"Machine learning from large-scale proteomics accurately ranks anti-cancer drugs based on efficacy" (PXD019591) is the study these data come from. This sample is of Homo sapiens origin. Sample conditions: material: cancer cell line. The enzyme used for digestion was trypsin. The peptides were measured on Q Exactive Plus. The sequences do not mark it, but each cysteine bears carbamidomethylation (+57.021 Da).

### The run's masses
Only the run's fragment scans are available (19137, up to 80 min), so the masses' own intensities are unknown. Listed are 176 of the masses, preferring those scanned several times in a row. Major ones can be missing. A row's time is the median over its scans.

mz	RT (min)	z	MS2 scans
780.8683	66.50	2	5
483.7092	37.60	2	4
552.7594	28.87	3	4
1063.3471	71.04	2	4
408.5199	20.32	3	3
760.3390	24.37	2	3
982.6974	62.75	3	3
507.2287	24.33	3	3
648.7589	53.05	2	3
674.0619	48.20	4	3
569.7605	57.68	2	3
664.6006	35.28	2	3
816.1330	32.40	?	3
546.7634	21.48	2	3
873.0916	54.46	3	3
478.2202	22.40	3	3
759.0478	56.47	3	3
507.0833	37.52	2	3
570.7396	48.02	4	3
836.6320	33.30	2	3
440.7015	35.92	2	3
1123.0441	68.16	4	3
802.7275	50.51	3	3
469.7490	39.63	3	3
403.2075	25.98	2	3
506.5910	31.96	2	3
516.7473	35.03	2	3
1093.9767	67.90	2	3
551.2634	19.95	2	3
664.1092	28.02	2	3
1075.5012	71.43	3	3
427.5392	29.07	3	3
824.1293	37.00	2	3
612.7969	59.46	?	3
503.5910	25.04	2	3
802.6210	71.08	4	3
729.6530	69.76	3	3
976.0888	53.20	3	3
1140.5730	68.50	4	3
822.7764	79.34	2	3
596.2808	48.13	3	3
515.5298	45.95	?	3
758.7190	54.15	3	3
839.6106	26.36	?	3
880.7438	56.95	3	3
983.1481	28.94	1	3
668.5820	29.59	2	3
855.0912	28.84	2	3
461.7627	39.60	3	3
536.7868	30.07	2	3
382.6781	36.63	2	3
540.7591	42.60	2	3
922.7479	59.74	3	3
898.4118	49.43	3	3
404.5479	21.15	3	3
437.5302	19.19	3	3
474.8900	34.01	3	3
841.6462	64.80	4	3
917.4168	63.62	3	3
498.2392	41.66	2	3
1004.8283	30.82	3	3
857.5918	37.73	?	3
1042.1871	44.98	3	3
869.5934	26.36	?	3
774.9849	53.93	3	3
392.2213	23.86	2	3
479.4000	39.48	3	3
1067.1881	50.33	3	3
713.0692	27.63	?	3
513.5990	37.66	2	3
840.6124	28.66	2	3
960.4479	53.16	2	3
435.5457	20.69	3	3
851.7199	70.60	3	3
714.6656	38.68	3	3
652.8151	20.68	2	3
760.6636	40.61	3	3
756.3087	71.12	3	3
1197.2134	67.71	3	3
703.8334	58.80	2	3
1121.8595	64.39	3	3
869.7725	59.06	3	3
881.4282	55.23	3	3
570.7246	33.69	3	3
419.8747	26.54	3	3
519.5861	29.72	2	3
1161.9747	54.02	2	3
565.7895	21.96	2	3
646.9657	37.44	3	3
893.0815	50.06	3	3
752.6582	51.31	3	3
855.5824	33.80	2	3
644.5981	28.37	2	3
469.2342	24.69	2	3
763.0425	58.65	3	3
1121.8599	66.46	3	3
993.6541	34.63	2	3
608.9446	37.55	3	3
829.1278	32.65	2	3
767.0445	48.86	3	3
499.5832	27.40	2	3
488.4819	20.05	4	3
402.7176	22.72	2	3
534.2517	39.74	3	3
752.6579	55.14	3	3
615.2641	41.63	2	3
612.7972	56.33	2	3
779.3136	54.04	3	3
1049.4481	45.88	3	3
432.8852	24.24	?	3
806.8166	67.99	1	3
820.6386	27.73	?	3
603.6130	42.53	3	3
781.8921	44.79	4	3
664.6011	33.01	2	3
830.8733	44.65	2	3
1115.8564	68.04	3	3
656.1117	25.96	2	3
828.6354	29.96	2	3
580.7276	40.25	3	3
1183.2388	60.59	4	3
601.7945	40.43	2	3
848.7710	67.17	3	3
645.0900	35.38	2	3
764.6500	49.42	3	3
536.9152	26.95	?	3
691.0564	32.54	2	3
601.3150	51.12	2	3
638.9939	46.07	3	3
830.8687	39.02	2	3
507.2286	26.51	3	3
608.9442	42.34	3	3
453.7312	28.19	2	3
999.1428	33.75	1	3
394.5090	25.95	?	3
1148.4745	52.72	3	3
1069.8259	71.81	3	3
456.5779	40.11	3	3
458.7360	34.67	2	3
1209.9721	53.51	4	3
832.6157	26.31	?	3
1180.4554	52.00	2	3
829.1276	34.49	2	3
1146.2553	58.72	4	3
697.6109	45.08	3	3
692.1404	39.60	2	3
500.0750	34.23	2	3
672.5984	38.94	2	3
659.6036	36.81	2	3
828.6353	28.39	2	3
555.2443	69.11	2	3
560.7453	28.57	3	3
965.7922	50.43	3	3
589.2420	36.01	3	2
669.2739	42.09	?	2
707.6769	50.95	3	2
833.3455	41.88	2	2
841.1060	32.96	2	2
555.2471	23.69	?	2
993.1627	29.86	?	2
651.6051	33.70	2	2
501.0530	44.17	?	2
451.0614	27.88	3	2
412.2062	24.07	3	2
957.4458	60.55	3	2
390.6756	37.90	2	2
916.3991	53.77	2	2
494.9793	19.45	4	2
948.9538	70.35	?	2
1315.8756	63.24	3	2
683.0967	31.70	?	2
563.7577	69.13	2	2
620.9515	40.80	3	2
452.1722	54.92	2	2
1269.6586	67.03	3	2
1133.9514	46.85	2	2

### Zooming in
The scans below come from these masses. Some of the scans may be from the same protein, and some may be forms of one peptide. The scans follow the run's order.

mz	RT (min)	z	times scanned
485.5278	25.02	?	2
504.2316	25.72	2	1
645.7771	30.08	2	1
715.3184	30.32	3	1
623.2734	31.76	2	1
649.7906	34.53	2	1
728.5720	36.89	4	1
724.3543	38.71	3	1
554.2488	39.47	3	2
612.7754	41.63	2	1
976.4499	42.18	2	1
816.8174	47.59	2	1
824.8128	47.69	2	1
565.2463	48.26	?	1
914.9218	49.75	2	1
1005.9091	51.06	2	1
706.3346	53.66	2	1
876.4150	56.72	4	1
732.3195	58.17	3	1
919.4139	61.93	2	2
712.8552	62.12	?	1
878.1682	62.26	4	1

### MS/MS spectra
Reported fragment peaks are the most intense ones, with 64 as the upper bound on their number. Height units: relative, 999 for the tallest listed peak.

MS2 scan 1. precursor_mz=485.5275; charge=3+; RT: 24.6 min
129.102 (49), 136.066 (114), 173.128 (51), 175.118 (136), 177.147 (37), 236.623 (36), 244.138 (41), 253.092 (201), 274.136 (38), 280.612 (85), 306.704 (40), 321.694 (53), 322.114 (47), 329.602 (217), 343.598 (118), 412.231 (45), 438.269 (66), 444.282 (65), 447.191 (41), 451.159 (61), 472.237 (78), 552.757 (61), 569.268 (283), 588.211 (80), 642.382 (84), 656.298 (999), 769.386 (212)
What each peak is:
175.118 → y1 +R
569.268 → y5
656.298 → y6 +S
769.386 → y7 +L
253.092 → b2 +DH
343.598 → b5^2 +S(+79.97)EH
552.757 → y10-H3PO4^2
322.114 → b3-H3PO4
451.159 → b4-H3PO4
588.211 → b5-H3PO4
Peptide matches:
  DHS(+79.97)EHLSGSSYR - 99%

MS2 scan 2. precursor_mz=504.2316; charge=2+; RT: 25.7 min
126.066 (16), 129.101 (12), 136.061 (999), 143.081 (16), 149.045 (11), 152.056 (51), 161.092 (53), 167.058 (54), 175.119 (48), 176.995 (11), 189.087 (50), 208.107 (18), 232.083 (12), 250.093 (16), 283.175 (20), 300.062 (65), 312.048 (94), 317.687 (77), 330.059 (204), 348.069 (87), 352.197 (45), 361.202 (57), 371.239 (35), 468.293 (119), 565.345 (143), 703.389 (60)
What each peak is:
175.119 → y1 +R
371.239 → y3 +PV
468.293 → y4 +P
565.345 → y5 +P
283.175 → y5^2
189.087 → b2 +TS
317.687 → y6-H3PO4^2
361.202 → y7-H3PO4^2
161.092 → a2
Peptide matches:
  TSSS(+79.97)PPPVR - 95%

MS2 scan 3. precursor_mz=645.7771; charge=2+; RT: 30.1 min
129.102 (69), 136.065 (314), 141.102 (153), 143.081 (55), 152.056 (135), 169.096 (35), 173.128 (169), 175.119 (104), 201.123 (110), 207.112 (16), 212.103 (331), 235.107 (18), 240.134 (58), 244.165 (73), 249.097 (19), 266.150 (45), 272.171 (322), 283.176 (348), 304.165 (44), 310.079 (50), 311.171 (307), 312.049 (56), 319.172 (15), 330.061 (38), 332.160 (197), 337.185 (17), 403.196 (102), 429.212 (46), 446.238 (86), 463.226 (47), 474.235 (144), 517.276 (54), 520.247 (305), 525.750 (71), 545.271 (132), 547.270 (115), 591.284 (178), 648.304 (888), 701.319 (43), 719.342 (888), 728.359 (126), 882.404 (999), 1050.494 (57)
What each peak is:
175.119 → y1 +R
319.172 → y3 +GS
463.226 → y5 +GS
520.247 → y6 +G
591.284 → y7 +A
648.304 → y8 +G
719.342 → y9 +A
882.404 → y10 +Y
143.081 → b2 +AA
310.079 → b3 +S(+79.97)
1050.494 → y12-H3PO4
525.750 → y12-H3PO4^2
212.103 → b3-H3PO4
311.171 → b4-H3PO4
474.235 → b5-H3PO4
545.271 → b6-H3PO4
207.112 → internal YA-CO
235.107 → internal YA
Peptide matches:
  AAS(+79.97)VYAGAGGSGSR - 99%

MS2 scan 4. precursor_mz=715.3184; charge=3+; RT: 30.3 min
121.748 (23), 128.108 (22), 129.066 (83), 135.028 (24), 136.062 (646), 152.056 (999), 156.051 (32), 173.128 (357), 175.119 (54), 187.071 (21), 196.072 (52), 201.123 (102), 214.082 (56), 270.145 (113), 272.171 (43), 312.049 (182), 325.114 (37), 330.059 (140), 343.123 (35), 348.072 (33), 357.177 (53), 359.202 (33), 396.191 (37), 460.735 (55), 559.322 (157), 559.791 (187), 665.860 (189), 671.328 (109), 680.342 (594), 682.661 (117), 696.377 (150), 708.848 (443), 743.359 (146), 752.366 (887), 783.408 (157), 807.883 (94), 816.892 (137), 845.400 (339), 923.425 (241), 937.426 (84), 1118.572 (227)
What each peak is:
175.119 → y1 +R
272.171 → y2 +P
359.202 → y3 +S
559.322 → y5 +SL
696.377 → y6 +H
783.408 → y7 +S
460.735 → y8^2 +H
1118.572 → y10 +PT
559.791 → y10^2
680.342 → y13^2 +PGS
708.848 → y14^2 +G
752.366 → y15^2 +S
816.892 → y16^2 +E
845.400 → y17^2 +G
201.123 → b2 +SL
671.328 → y13-H2O^2
743.359 → y15-H2O^2
807.883 → y16-H2O^2
923.425 → y19-H3PO4^2
270.145 → b3-H3PO4
357.177 → b4-H3PO4
173.128 → a2
682.661 → p-H3PO4^3
187.071 → internal GE
Peptide matches:
  SLS(+79.97)SGESGPGSPTHSHSLSPR - 70%
  SLSS(+79.97)GESGPGSPTHSHSLSPR - 30%
Positional isomers that this scan does not fully resolve.

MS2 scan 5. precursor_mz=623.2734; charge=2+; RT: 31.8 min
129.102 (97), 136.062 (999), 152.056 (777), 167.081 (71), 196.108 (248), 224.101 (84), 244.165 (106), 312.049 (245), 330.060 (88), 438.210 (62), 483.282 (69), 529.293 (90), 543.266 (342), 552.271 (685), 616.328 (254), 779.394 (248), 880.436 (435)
What each peak is:
244.165 → y2 +PK
529.293 → y5 +PTS
616.328 → y6 +S
779.394 → y7 +Y
880.436 → y8 +T
129.102 → y1-H2O
Peptide matches:
  TS(+79.97)PTYSPTSPK - 80%
  T(+79.97)SPTYSPTSPK - 15%
Positional isomers that this scan does not fully resolve.

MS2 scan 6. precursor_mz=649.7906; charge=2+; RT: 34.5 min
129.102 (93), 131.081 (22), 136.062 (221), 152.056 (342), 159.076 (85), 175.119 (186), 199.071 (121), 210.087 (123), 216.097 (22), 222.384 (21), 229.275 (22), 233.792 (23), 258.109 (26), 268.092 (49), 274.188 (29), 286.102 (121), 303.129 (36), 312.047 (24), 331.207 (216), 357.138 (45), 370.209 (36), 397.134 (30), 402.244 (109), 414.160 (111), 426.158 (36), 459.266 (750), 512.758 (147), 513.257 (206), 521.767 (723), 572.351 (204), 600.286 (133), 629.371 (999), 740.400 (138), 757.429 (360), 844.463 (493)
What each peak is:
175.119 → y1 +R
274.188 → y2 +V
331.207 → y3 +G
402.244 → y4 +A
459.266 → y5 +G
572.351 → y6 +L
629.371 → y7 +G
757.429 → y8 +Q
844.463 → y9 +S
159.076 → b2 +AS
740.400 → y8-NH3
521.767 → y11-H3PO4^2
357.138 → b4-H3PO4
131.081 → a2
216.097 → internal SQ
Peptide matches:
  ASS(+79.97)ESQGLGAGVR - 98%

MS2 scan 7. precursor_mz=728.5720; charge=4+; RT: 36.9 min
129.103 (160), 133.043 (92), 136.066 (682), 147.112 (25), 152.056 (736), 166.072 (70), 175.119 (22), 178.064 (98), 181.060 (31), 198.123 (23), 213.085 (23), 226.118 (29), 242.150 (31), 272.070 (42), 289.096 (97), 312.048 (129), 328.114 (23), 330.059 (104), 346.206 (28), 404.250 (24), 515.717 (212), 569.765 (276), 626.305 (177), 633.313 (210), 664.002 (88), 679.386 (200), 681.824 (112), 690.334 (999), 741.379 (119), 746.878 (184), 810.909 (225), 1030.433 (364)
What each peak is:
147.112 → y1 +K
404.250 → y3 +EK
242.150 → b3 +AGI
741.379 → b7
633.313 → b12^2
690.334 → b13^2 +N
746.878 → b14^2 +L
810.909 → b15^2 +Q
129.103 → y1-H2O
1030.433 → y9-H3PO4
515.717 → y9-H3PO4^2
681.824 → b13-NH3^2
198.123 → internal PQ-CO
213.085 → internal PD
226.118 → internal PQ
328.114 → internal PDD
Peptide matches:
  AGIPQHHPPMAQNLQYPDDS(+79.97)DDEKK - 90%

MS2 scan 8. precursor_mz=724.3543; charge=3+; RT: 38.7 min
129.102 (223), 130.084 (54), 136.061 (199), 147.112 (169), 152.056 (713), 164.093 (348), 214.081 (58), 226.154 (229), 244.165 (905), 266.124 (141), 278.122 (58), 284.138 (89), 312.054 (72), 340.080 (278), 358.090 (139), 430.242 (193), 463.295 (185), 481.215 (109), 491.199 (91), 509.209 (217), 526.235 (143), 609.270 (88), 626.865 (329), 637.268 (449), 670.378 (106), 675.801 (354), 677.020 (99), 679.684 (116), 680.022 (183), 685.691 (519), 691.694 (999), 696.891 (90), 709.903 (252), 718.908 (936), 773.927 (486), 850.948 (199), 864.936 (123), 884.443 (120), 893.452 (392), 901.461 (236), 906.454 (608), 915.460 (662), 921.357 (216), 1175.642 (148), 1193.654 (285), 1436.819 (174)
What each peak is:
147.112 → y1 +K
244.165 → y2 +P
463.295 → y8^2
626.865 → y11^2 +PTE
670.378 → y12^2 +S
1436.819 → y13 +P
718.908 → y13^2
129.102 → y1-H2O
130.084 → y1-NH3
226.154 → y2-H2O
709.903 → y13-H2O^2
773.927 → y14-H2O^2
214.081 → b3-H3PO4
509.209 → b6-H3PO4
637.268 → b7-H3PO4
864.936 → b17-H3PO4^2
915.460 → b18-H3PO4^2
691.694 → p-H3PO4^3
266.124 → internal HQ
Peptide matches:
  S(+79.97)SGASHQPSPTELRPTLTPK - 35%
  SS(+79.97)GASHQPSPTELRPTLTPK - 25%
  SSGAS(+79.97)HQPSPTELRPTLTPK - 25%
Positional isomers that this scan does not fully resolve.

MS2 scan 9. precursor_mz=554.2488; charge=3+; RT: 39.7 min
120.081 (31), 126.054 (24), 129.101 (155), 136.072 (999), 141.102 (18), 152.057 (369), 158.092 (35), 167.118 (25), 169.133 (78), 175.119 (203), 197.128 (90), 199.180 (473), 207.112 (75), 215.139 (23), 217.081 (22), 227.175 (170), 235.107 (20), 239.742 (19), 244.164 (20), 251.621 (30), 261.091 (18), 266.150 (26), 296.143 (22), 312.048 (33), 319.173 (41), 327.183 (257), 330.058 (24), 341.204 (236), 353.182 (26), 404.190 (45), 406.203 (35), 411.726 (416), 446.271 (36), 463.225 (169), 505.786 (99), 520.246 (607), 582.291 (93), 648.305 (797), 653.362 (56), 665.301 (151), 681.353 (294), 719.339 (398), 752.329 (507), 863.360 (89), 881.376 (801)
Against scan 3, this peptide measures about 370.18 Da heavier. Shared peaks include scan 3's y1, y3, y5, y6, y8 and y9.
What each peak is:
175.119 → y1 +R
319.173 → y3 +GS
406.203 → y4 +S
463.225 → y5 +G
520.246 → y6 +G
296.143 → y7^2 +A
648.305 → y8 +G
719.339 → y9 +A
197.128 → b2 +PV
158.092 → y1-NH3
251.621 → y6-H2O^2
266.150 → b3-H2O
353.182 → b4-H2O
582.291 → b7-H3PO4
681.353 → b8-H3PO4
169.133 → a2
Peptide matches:
  PVSSAAS(+79.97)VYAGAGGSGSR - 55%
  PVSS(+79.97)AASVYAGAGGSGSR - 20%
  PVS(+79.97)SAASVYAGAGGSGSR - 20%
  PVSSAASVY(+79.97)AGAGGSGSR - 5%
Positional isomers that this scan does not fully resolve.

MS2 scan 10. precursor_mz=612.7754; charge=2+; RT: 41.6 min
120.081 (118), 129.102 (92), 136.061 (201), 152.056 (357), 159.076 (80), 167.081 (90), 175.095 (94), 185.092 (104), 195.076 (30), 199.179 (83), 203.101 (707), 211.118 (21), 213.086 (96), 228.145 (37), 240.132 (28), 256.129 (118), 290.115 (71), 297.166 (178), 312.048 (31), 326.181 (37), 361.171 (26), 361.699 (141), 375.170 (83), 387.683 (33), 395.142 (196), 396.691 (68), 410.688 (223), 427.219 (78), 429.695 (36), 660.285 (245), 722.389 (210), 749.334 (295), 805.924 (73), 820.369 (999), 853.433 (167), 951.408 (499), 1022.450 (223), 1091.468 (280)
What each peak is:
203.101 → y2 +SP
228.145 → b2 +AR
395.142 → b3 +S(+79.97)
749.334 → b7
375.170 → b7^2
820.369 → b8 +A
410.688 → b8^2
951.408 → b9 +M
1022.450 → b10 +A
185.092 → y2-H2O
256.129 → y3-H2O
211.118 → b2-NH3
297.166 → b3-H3PO4
660.285 → b6-H2O
326.181 → b7-H3PO4^2
722.389 → b8-H3PO4
361.699 → b8-H3PO4^2
853.433 → b9-H3PO4
427.219 → b9-H3PO4^2
1091.468 → b11-H2O
159.076 → internal AS
290.115 → internal MAS
Peptide matches:
  ARS(+79.97)PSVAAMASP - 99%

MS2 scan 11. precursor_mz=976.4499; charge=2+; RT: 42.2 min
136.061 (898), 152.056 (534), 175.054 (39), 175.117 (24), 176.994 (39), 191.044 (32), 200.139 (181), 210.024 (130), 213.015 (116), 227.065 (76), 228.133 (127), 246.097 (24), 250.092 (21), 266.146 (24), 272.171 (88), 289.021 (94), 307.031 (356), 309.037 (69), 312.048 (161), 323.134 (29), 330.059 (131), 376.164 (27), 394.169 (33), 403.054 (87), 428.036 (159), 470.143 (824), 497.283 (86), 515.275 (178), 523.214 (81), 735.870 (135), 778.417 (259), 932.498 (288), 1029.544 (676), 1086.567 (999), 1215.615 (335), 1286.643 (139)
What each peak is:
175.117 → y1 +R
272.171 → y2 +P
497.283 → y5 +GPA
778.417 → y8 +PPS
932.498 → y10 +PG
1029.544 → y11 +P
515.275 → y11^2
1086.567 → y12 +G
1215.615 → y13 +E
1286.643 → y14 +A
735.870 → y16^2 +PS
228.133 → b2 +NL
200.139 → a2
Peptide matches:
  NLSS(+79.97)PSAEGPPGPPSGPAPR - 70%
  NLS(+79.97)SPSAEGPPGPPSGPAPR - 25%
Positional isomers that this scan does not fully resolve.

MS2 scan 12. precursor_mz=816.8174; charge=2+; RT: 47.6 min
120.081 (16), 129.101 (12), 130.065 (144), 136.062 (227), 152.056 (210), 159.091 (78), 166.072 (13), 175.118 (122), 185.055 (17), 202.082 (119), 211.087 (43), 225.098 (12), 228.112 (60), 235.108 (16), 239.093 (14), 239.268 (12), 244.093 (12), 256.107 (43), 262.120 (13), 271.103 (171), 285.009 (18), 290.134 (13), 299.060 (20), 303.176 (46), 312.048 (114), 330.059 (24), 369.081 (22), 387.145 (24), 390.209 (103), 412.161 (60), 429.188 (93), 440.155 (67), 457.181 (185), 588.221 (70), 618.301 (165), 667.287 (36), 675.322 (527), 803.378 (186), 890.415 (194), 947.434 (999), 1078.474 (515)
What each peak is:
175.118 → y1 +R
303.176 → y2 +Q
390.209 → y3 +S
618.301 → y5 +PM
675.322 → y6 +G
803.378 → y7 +Q
890.415 → y8 +S
947.434 → y9 +G
1078.474 → y10 +M
202.082 → b2 +SN
369.081 → b3 +S(+79.97)
667.287 → y12-H3PO4^2
185.055 → b2-NH3
271.103 → b3-H3PO4
457.181 → b4-H3PO4
588.221 → b5-H3PO4
159.091 → immonium W
Peptide matches:
  SNS(+79.97)WMGSQGPMSQR - 99%

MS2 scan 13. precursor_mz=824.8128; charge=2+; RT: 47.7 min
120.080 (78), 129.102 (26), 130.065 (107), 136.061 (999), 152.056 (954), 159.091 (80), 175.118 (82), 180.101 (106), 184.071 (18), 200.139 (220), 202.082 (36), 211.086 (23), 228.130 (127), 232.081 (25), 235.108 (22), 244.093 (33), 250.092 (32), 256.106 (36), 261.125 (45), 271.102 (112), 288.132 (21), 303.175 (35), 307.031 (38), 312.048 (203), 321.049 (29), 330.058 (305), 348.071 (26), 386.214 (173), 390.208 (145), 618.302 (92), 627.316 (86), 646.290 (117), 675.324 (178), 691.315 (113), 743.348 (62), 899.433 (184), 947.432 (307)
Relative to scan 12, the neutral mass is about 15.99 Da heavier. The peaks in common include scan 12's b2, y1, y2, y3, y5, y6 and y9.
What each peak is:
175.118 → y1 +R
303.175 → y2 +Q
390.208 → y3 +S
618.302 → y5 +PM
675.324 → y6 +G
947.432 → y9 +GSQ
202.082 → b2 +SN
184.071 → b2-H2O
271.102 → b3-H3PO4
159.091 → immonium W
Peptide matches:
  SNS(+79.97)WM(+15.99)GSQGPMSQR - 85%
  S(+79.97)NSWM(+15.99)GSQGPMSQR - 15%
Positional isomers that this scan does not fully resolve.

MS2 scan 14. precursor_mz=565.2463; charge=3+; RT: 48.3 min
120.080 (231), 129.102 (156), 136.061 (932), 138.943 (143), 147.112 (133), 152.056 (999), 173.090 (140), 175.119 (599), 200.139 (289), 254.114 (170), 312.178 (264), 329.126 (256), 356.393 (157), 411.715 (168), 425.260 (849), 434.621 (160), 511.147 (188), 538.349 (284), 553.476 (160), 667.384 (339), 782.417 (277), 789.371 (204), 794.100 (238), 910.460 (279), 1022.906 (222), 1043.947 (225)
What each peak is:
175.119 → y1 +R
312.178 → y2 +H
425.260 → y3 +I
538.349 → y4 +L
667.384 → y5 +E
782.417 → y6 +D
910.460 → y7 +Q
329.126 → b3-H3PO4
Peptide matches:
  S(+79.97)QMEEVQDELIHR - 99%

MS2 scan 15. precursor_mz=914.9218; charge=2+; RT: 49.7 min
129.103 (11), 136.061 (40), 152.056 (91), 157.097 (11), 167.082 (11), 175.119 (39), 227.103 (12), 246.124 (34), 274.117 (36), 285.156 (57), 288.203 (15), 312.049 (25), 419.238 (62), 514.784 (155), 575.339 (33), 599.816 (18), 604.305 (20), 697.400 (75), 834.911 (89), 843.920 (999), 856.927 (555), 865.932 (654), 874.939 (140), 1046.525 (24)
What each peak is:
175.119 → y1 +R
419.238 → y3 +PF
575.339 → y4 +R
514.784 → y9^2
274.117 → b2 +SW
599.816 → y11-H3PO4^2
246.124 → a2
865.932 → p-H3PO4^2
Peptide matches:
  SWSTATS(+79.97)PLGGERPFR - 75%
  SWSTAT(+79.97)SPLGGERPFR - 10%
Positional isomers that this scan does not fully resolve.

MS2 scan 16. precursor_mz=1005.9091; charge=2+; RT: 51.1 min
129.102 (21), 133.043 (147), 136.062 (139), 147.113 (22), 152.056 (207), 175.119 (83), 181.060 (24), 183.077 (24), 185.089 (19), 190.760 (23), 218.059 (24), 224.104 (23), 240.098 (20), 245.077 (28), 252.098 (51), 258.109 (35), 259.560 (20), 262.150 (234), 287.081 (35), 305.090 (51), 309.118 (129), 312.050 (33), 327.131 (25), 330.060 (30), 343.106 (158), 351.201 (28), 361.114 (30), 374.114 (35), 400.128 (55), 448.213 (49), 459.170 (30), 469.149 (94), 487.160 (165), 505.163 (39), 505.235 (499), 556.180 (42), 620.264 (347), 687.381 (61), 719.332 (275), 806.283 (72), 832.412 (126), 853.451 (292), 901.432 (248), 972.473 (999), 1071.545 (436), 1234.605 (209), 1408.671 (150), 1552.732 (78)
What each peak is:
175.119 → y1 +R
262.150 → y2 +S
448.213 → y4 +GE
505.235 → y5 +G
620.264 → y6 +D
719.332 → y7 +V
832.412 → y8 +I
361.114 → b3 +EAC
505.163 → b5 +GS
901.432 → y9-H3PO4
972.473 → y10-H3PO4
1071.545 → y11-H3PO4
1234.605 → y12-H3PO4
1408.671 → y14-H3PO4
1552.732 → y16-H3PO4
183.077 → b2-H2O
343.106 → b3-H2O
400.128 → b4-H2O
487.160 → b5-H2O
218.059 → internal CG
287.081 → internal CGS-H2O
305.090 → internal CGS
133.043 → immonium C(cam)
Peptide matches:
  EACGSSSYVAS(+79.97)IVDGGESR - 99%

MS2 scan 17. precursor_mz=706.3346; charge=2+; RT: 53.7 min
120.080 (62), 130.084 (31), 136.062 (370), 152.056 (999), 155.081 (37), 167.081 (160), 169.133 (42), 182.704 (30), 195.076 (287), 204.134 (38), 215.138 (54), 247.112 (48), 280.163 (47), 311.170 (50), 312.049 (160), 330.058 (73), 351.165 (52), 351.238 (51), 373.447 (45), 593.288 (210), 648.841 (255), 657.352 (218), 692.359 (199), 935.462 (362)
What each peak is:
204.134 → y2 +GK
593.288 → y6
692.359 → y7 +V
935.462 → y9 +GW
130.084 → y1-NH3
280.163 → b3-H3PO4
657.352 → p-H3PO4^2
Peptide matches:
  LS(+79.97)PVGWVSSSQGK - 90%

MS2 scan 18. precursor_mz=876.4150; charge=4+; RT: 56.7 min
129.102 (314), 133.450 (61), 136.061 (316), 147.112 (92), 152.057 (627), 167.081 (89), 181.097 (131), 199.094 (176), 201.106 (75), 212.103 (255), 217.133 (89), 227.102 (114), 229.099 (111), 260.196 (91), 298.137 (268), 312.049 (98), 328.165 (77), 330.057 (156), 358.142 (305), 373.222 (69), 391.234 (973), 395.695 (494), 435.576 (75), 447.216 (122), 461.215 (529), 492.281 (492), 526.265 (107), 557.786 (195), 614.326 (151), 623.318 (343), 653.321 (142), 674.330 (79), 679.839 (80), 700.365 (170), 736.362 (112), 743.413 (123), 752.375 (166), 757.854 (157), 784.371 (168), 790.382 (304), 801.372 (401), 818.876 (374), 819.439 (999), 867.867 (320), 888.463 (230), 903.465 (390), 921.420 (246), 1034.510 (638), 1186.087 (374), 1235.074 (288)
What each peak is:
147.112 → y1 +K
391.234 → y3 +PF
492.281 → y4 +T
623.318 → y5 +M
819.439 → y7 +PV
757.854 → y13^2
801.372 → y14^2 +S
1235.074 → y22^2
229.099 → b2 +MP
358.142 → b3 +E
784.371 → b7
921.420 → b8 +H
461.215 → b8^2
1034.510 → b9 +L
679.839 → b12^2 +PNL
129.102 → y1-H2O
373.222 → y3-H2O
888.463 → y8-H3PO4
752.375 → y14-H3PO4^2
1186.087 → y22-H3PO4^2
201.106 → a2
212.103 → internal PN
227.102 → internal PE
298.137 → internal PEA
526.265 → internal PVMTP
653.321 → internal PEANQL
Peptide matches:
  MPEANQLHLPNLNSQVDSPSSEKS(+79.97)PVMTPFK - 85%

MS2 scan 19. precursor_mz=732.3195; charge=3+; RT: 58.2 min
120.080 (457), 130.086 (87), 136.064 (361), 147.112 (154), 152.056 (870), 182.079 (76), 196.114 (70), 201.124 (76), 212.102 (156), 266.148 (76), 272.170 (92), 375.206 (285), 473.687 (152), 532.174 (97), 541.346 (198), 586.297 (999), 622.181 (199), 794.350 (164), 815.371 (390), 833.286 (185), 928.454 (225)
What each peak is:
147.112 → y1 +K
375.206 → y3 +PM
586.297 → y5 +PN
815.371 → y7 +ND
928.454 → y8 +L
622.181 → b5
833.286 → b7 +PN
473.687 → b8^2 +L
130.086 → y1-NH3
201.124 → internal LS
212.102 → internal PN
120.080 → immonium F
Peptide matches:
  S(+79.97)HSTEPNLSSFLNDPNPMK - 50%
  SHS(+79.97)TEPNLSSFLNDPNPMK - 30%
  SHST(+79.97)EPNLSSFLNDPNPMK - 10%
Positional isomers that this scan does not fully resolve.

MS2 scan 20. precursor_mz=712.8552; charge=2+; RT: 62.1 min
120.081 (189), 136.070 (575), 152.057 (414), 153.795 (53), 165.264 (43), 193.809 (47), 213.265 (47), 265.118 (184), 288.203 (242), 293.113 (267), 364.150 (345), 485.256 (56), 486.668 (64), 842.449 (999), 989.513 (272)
What each peak is: none made
Peptide matches: unknown

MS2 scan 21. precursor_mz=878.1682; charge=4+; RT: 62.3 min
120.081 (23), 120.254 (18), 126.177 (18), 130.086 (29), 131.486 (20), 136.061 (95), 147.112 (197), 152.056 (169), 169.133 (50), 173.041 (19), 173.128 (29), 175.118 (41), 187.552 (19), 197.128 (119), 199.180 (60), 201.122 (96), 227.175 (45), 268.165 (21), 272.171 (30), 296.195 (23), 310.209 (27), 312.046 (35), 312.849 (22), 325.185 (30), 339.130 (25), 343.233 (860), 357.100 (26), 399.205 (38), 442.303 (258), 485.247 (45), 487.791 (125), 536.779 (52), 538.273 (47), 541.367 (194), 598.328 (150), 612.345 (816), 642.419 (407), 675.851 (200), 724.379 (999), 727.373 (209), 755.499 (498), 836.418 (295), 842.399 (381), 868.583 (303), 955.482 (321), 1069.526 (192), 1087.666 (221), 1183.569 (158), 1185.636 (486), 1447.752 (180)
What each peak is:
147.112 → y1 +K
343.233 → y3 +PV
442.303 → y4 +V
541.367 → y5 +V
642.419 → y6 +T
755.499 → y7 +I
868.583 → y8 +L
485.247 → b4
598.328 → b5 +I
727.373 → b6 +E
842.399 → b7 +D
955.482 → b8 +I
1069.526 → b9 +N
1183.569 → b10 +N
130.086 → y1-NH3
169.133 → internal VP-CO
173.128 → internal TV-CO
197.128 → internal VP
199.180 → internal LL-CO
201.122 → internal TV
227.175 → internal LL
296.195 → internal VVP
Peptide matches:
  RAEQIEDINNTGTESASEEGDDS(+79.97)LLITVVPVK - 25%
  RAEQIEDINNTGTES(+79.97)ASEEGDDSLLITVVPVK - 20%
  RAEQIEDINNTGTESAS(+79.97)EEGDDSLLITVVPVK - 20%
  RAEQIEDINNTGT(+79.97)ESASEEGDDSLLITVVPVK - 10%
Positional isomers that this scan does not fully resolve.

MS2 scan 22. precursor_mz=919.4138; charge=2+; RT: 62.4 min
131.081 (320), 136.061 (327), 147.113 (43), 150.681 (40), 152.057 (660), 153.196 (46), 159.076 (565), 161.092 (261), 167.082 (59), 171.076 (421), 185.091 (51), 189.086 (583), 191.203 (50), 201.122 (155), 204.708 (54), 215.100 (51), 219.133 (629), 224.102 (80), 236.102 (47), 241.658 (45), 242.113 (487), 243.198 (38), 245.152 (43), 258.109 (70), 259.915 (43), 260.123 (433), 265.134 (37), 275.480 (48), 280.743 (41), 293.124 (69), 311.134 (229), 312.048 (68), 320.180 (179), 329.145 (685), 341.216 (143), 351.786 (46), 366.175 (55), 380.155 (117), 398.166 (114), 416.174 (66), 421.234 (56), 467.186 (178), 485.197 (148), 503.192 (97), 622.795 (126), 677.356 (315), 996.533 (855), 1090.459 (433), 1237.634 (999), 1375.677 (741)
What each peak is:
219.133 → y2 +SL
320.180 → y3 +T
996.533 → y9
1237.634 → y12 +PGS
159.076 → b2 +SA
260.123 → b3 +T
201.122 → y2-H2O
242.113 → b3-H2O
329.145 → b4-H3PO4
416.174 → b5-H3PO4
131.081 → a2
161.092 → internal TS-CO
167.082 → internal SP-H2O
171.076 → internal TS-H2O
185.091 → internal SP
189.086 → internal TS
677.356 → internal PLHSLE
Peptide matches:
  SATS(+79.97)SSPGSPLHSLETSL - 40%
  SATSSS(+79.97)PGSPLHSLETSL - 35%
  SATSS(+79.97)SPGSPLHSLETSL - 5%
Positional isomers that this scan does not fully resolve.

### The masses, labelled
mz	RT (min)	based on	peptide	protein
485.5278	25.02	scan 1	DHS(+79.97)EHLSGSSYR	RBMY1C (or a close relative)
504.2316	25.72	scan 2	TSSS(+79.97)PPPVR	SRRM1
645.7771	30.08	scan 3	AAS(+79.97)VYAGAGGSGSR	KRT18 (or a close relative)
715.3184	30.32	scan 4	SLS(+79.97)SGESGPGSPTHSHSLSPR (site uncertain)	MAST2
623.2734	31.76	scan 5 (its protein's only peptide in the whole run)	TS(+79.97)PTYSPTSPK (site uncertain)	POLR2A (rests on one peptide)
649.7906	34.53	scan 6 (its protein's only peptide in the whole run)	ASS(+79.97)ESQGLGAGVR	MLPH (or a close relative) (rests on one peptide)
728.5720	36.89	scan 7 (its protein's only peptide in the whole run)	AGIPQHHPPMAQNLQYPDDS(+79.97)DDEKK	NECTIN1 (rests on one peptide)
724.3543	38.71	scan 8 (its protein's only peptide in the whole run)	S(+79.97)SGASHQPSPTELRPTLTPK (site uncertain)	TBC1D16 (rests on one peptide)
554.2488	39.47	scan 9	PVSSAAS(+79.97)VYAGAGGSGSR (site uncertain)	KRT18 (or a close relative)
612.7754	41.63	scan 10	ARS(+79.97)PSVAAMASP	MPST
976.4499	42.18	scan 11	NLSS(+79.97)PSAEGPPGPPSGPAPR (site uncertain)	TOM1
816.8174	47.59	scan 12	SNS(+79.97)WMGSQGPMSQR	RBMY1C (or a close relative)
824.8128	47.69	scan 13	SNS(+79.97)WM(+15.99)GSQGPMSQR (site uncertain)	RBMY1C (or a close relative)
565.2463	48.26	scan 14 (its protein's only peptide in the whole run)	S(+79.97)QMEEVQDELIHR	EPS8 (rests on one peptide)
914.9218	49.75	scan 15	SWSTATS(+79.97)PLGGERPFR (site uncertain)	LIMCH1
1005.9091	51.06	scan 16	EACGSSSYVAS(+79.97)IVDGGESR	RBMY1C (or a close relative)
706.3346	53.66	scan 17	LS(+79.97)PVGWVSSSQGK	CDC42EP1
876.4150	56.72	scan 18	MPEANQLHLPNLNSQVDSPSSEKS(+79.97)PVMTPFK	a variant or close relative of LIMCH1
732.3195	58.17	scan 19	S(+79.97)HSTEPNLSSFLNDPNPMK (site uncertain)	LIMCH1
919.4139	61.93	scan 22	SATS(+79.97)SSPGSPLHSLETSL (only a guess)	ATP2B1 (or a close relative), if the peptide is right
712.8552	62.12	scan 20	no label	-
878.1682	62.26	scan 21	RAEQIEDINNTGTESASEEGDDS(+79.97)LLITVVPVK (only a guess)	NEXN, if the peptide is right

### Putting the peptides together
- Scans 1, 12, 13 and 16: 3 peptides of RNA-binding motif protein, Y chromosome, family 1 member C (RBMY1C, P0DJD4). These scans cover residues 174-187, 380-391 and 469-487 of its 496 residues. Each could also come from a close relative.
- Scans 3 and 9: 2 peptides of Keratin, type I cytoskeletal 18 (KRT18, P05783). These scans cover residues 28-45 of its 430 residues.
- Scans 15, 18 and 19: 3 peptides of LIM and calponin homology domains-containing protein 1 (LIMCH1, Q9UPQ0) or of its close relatives.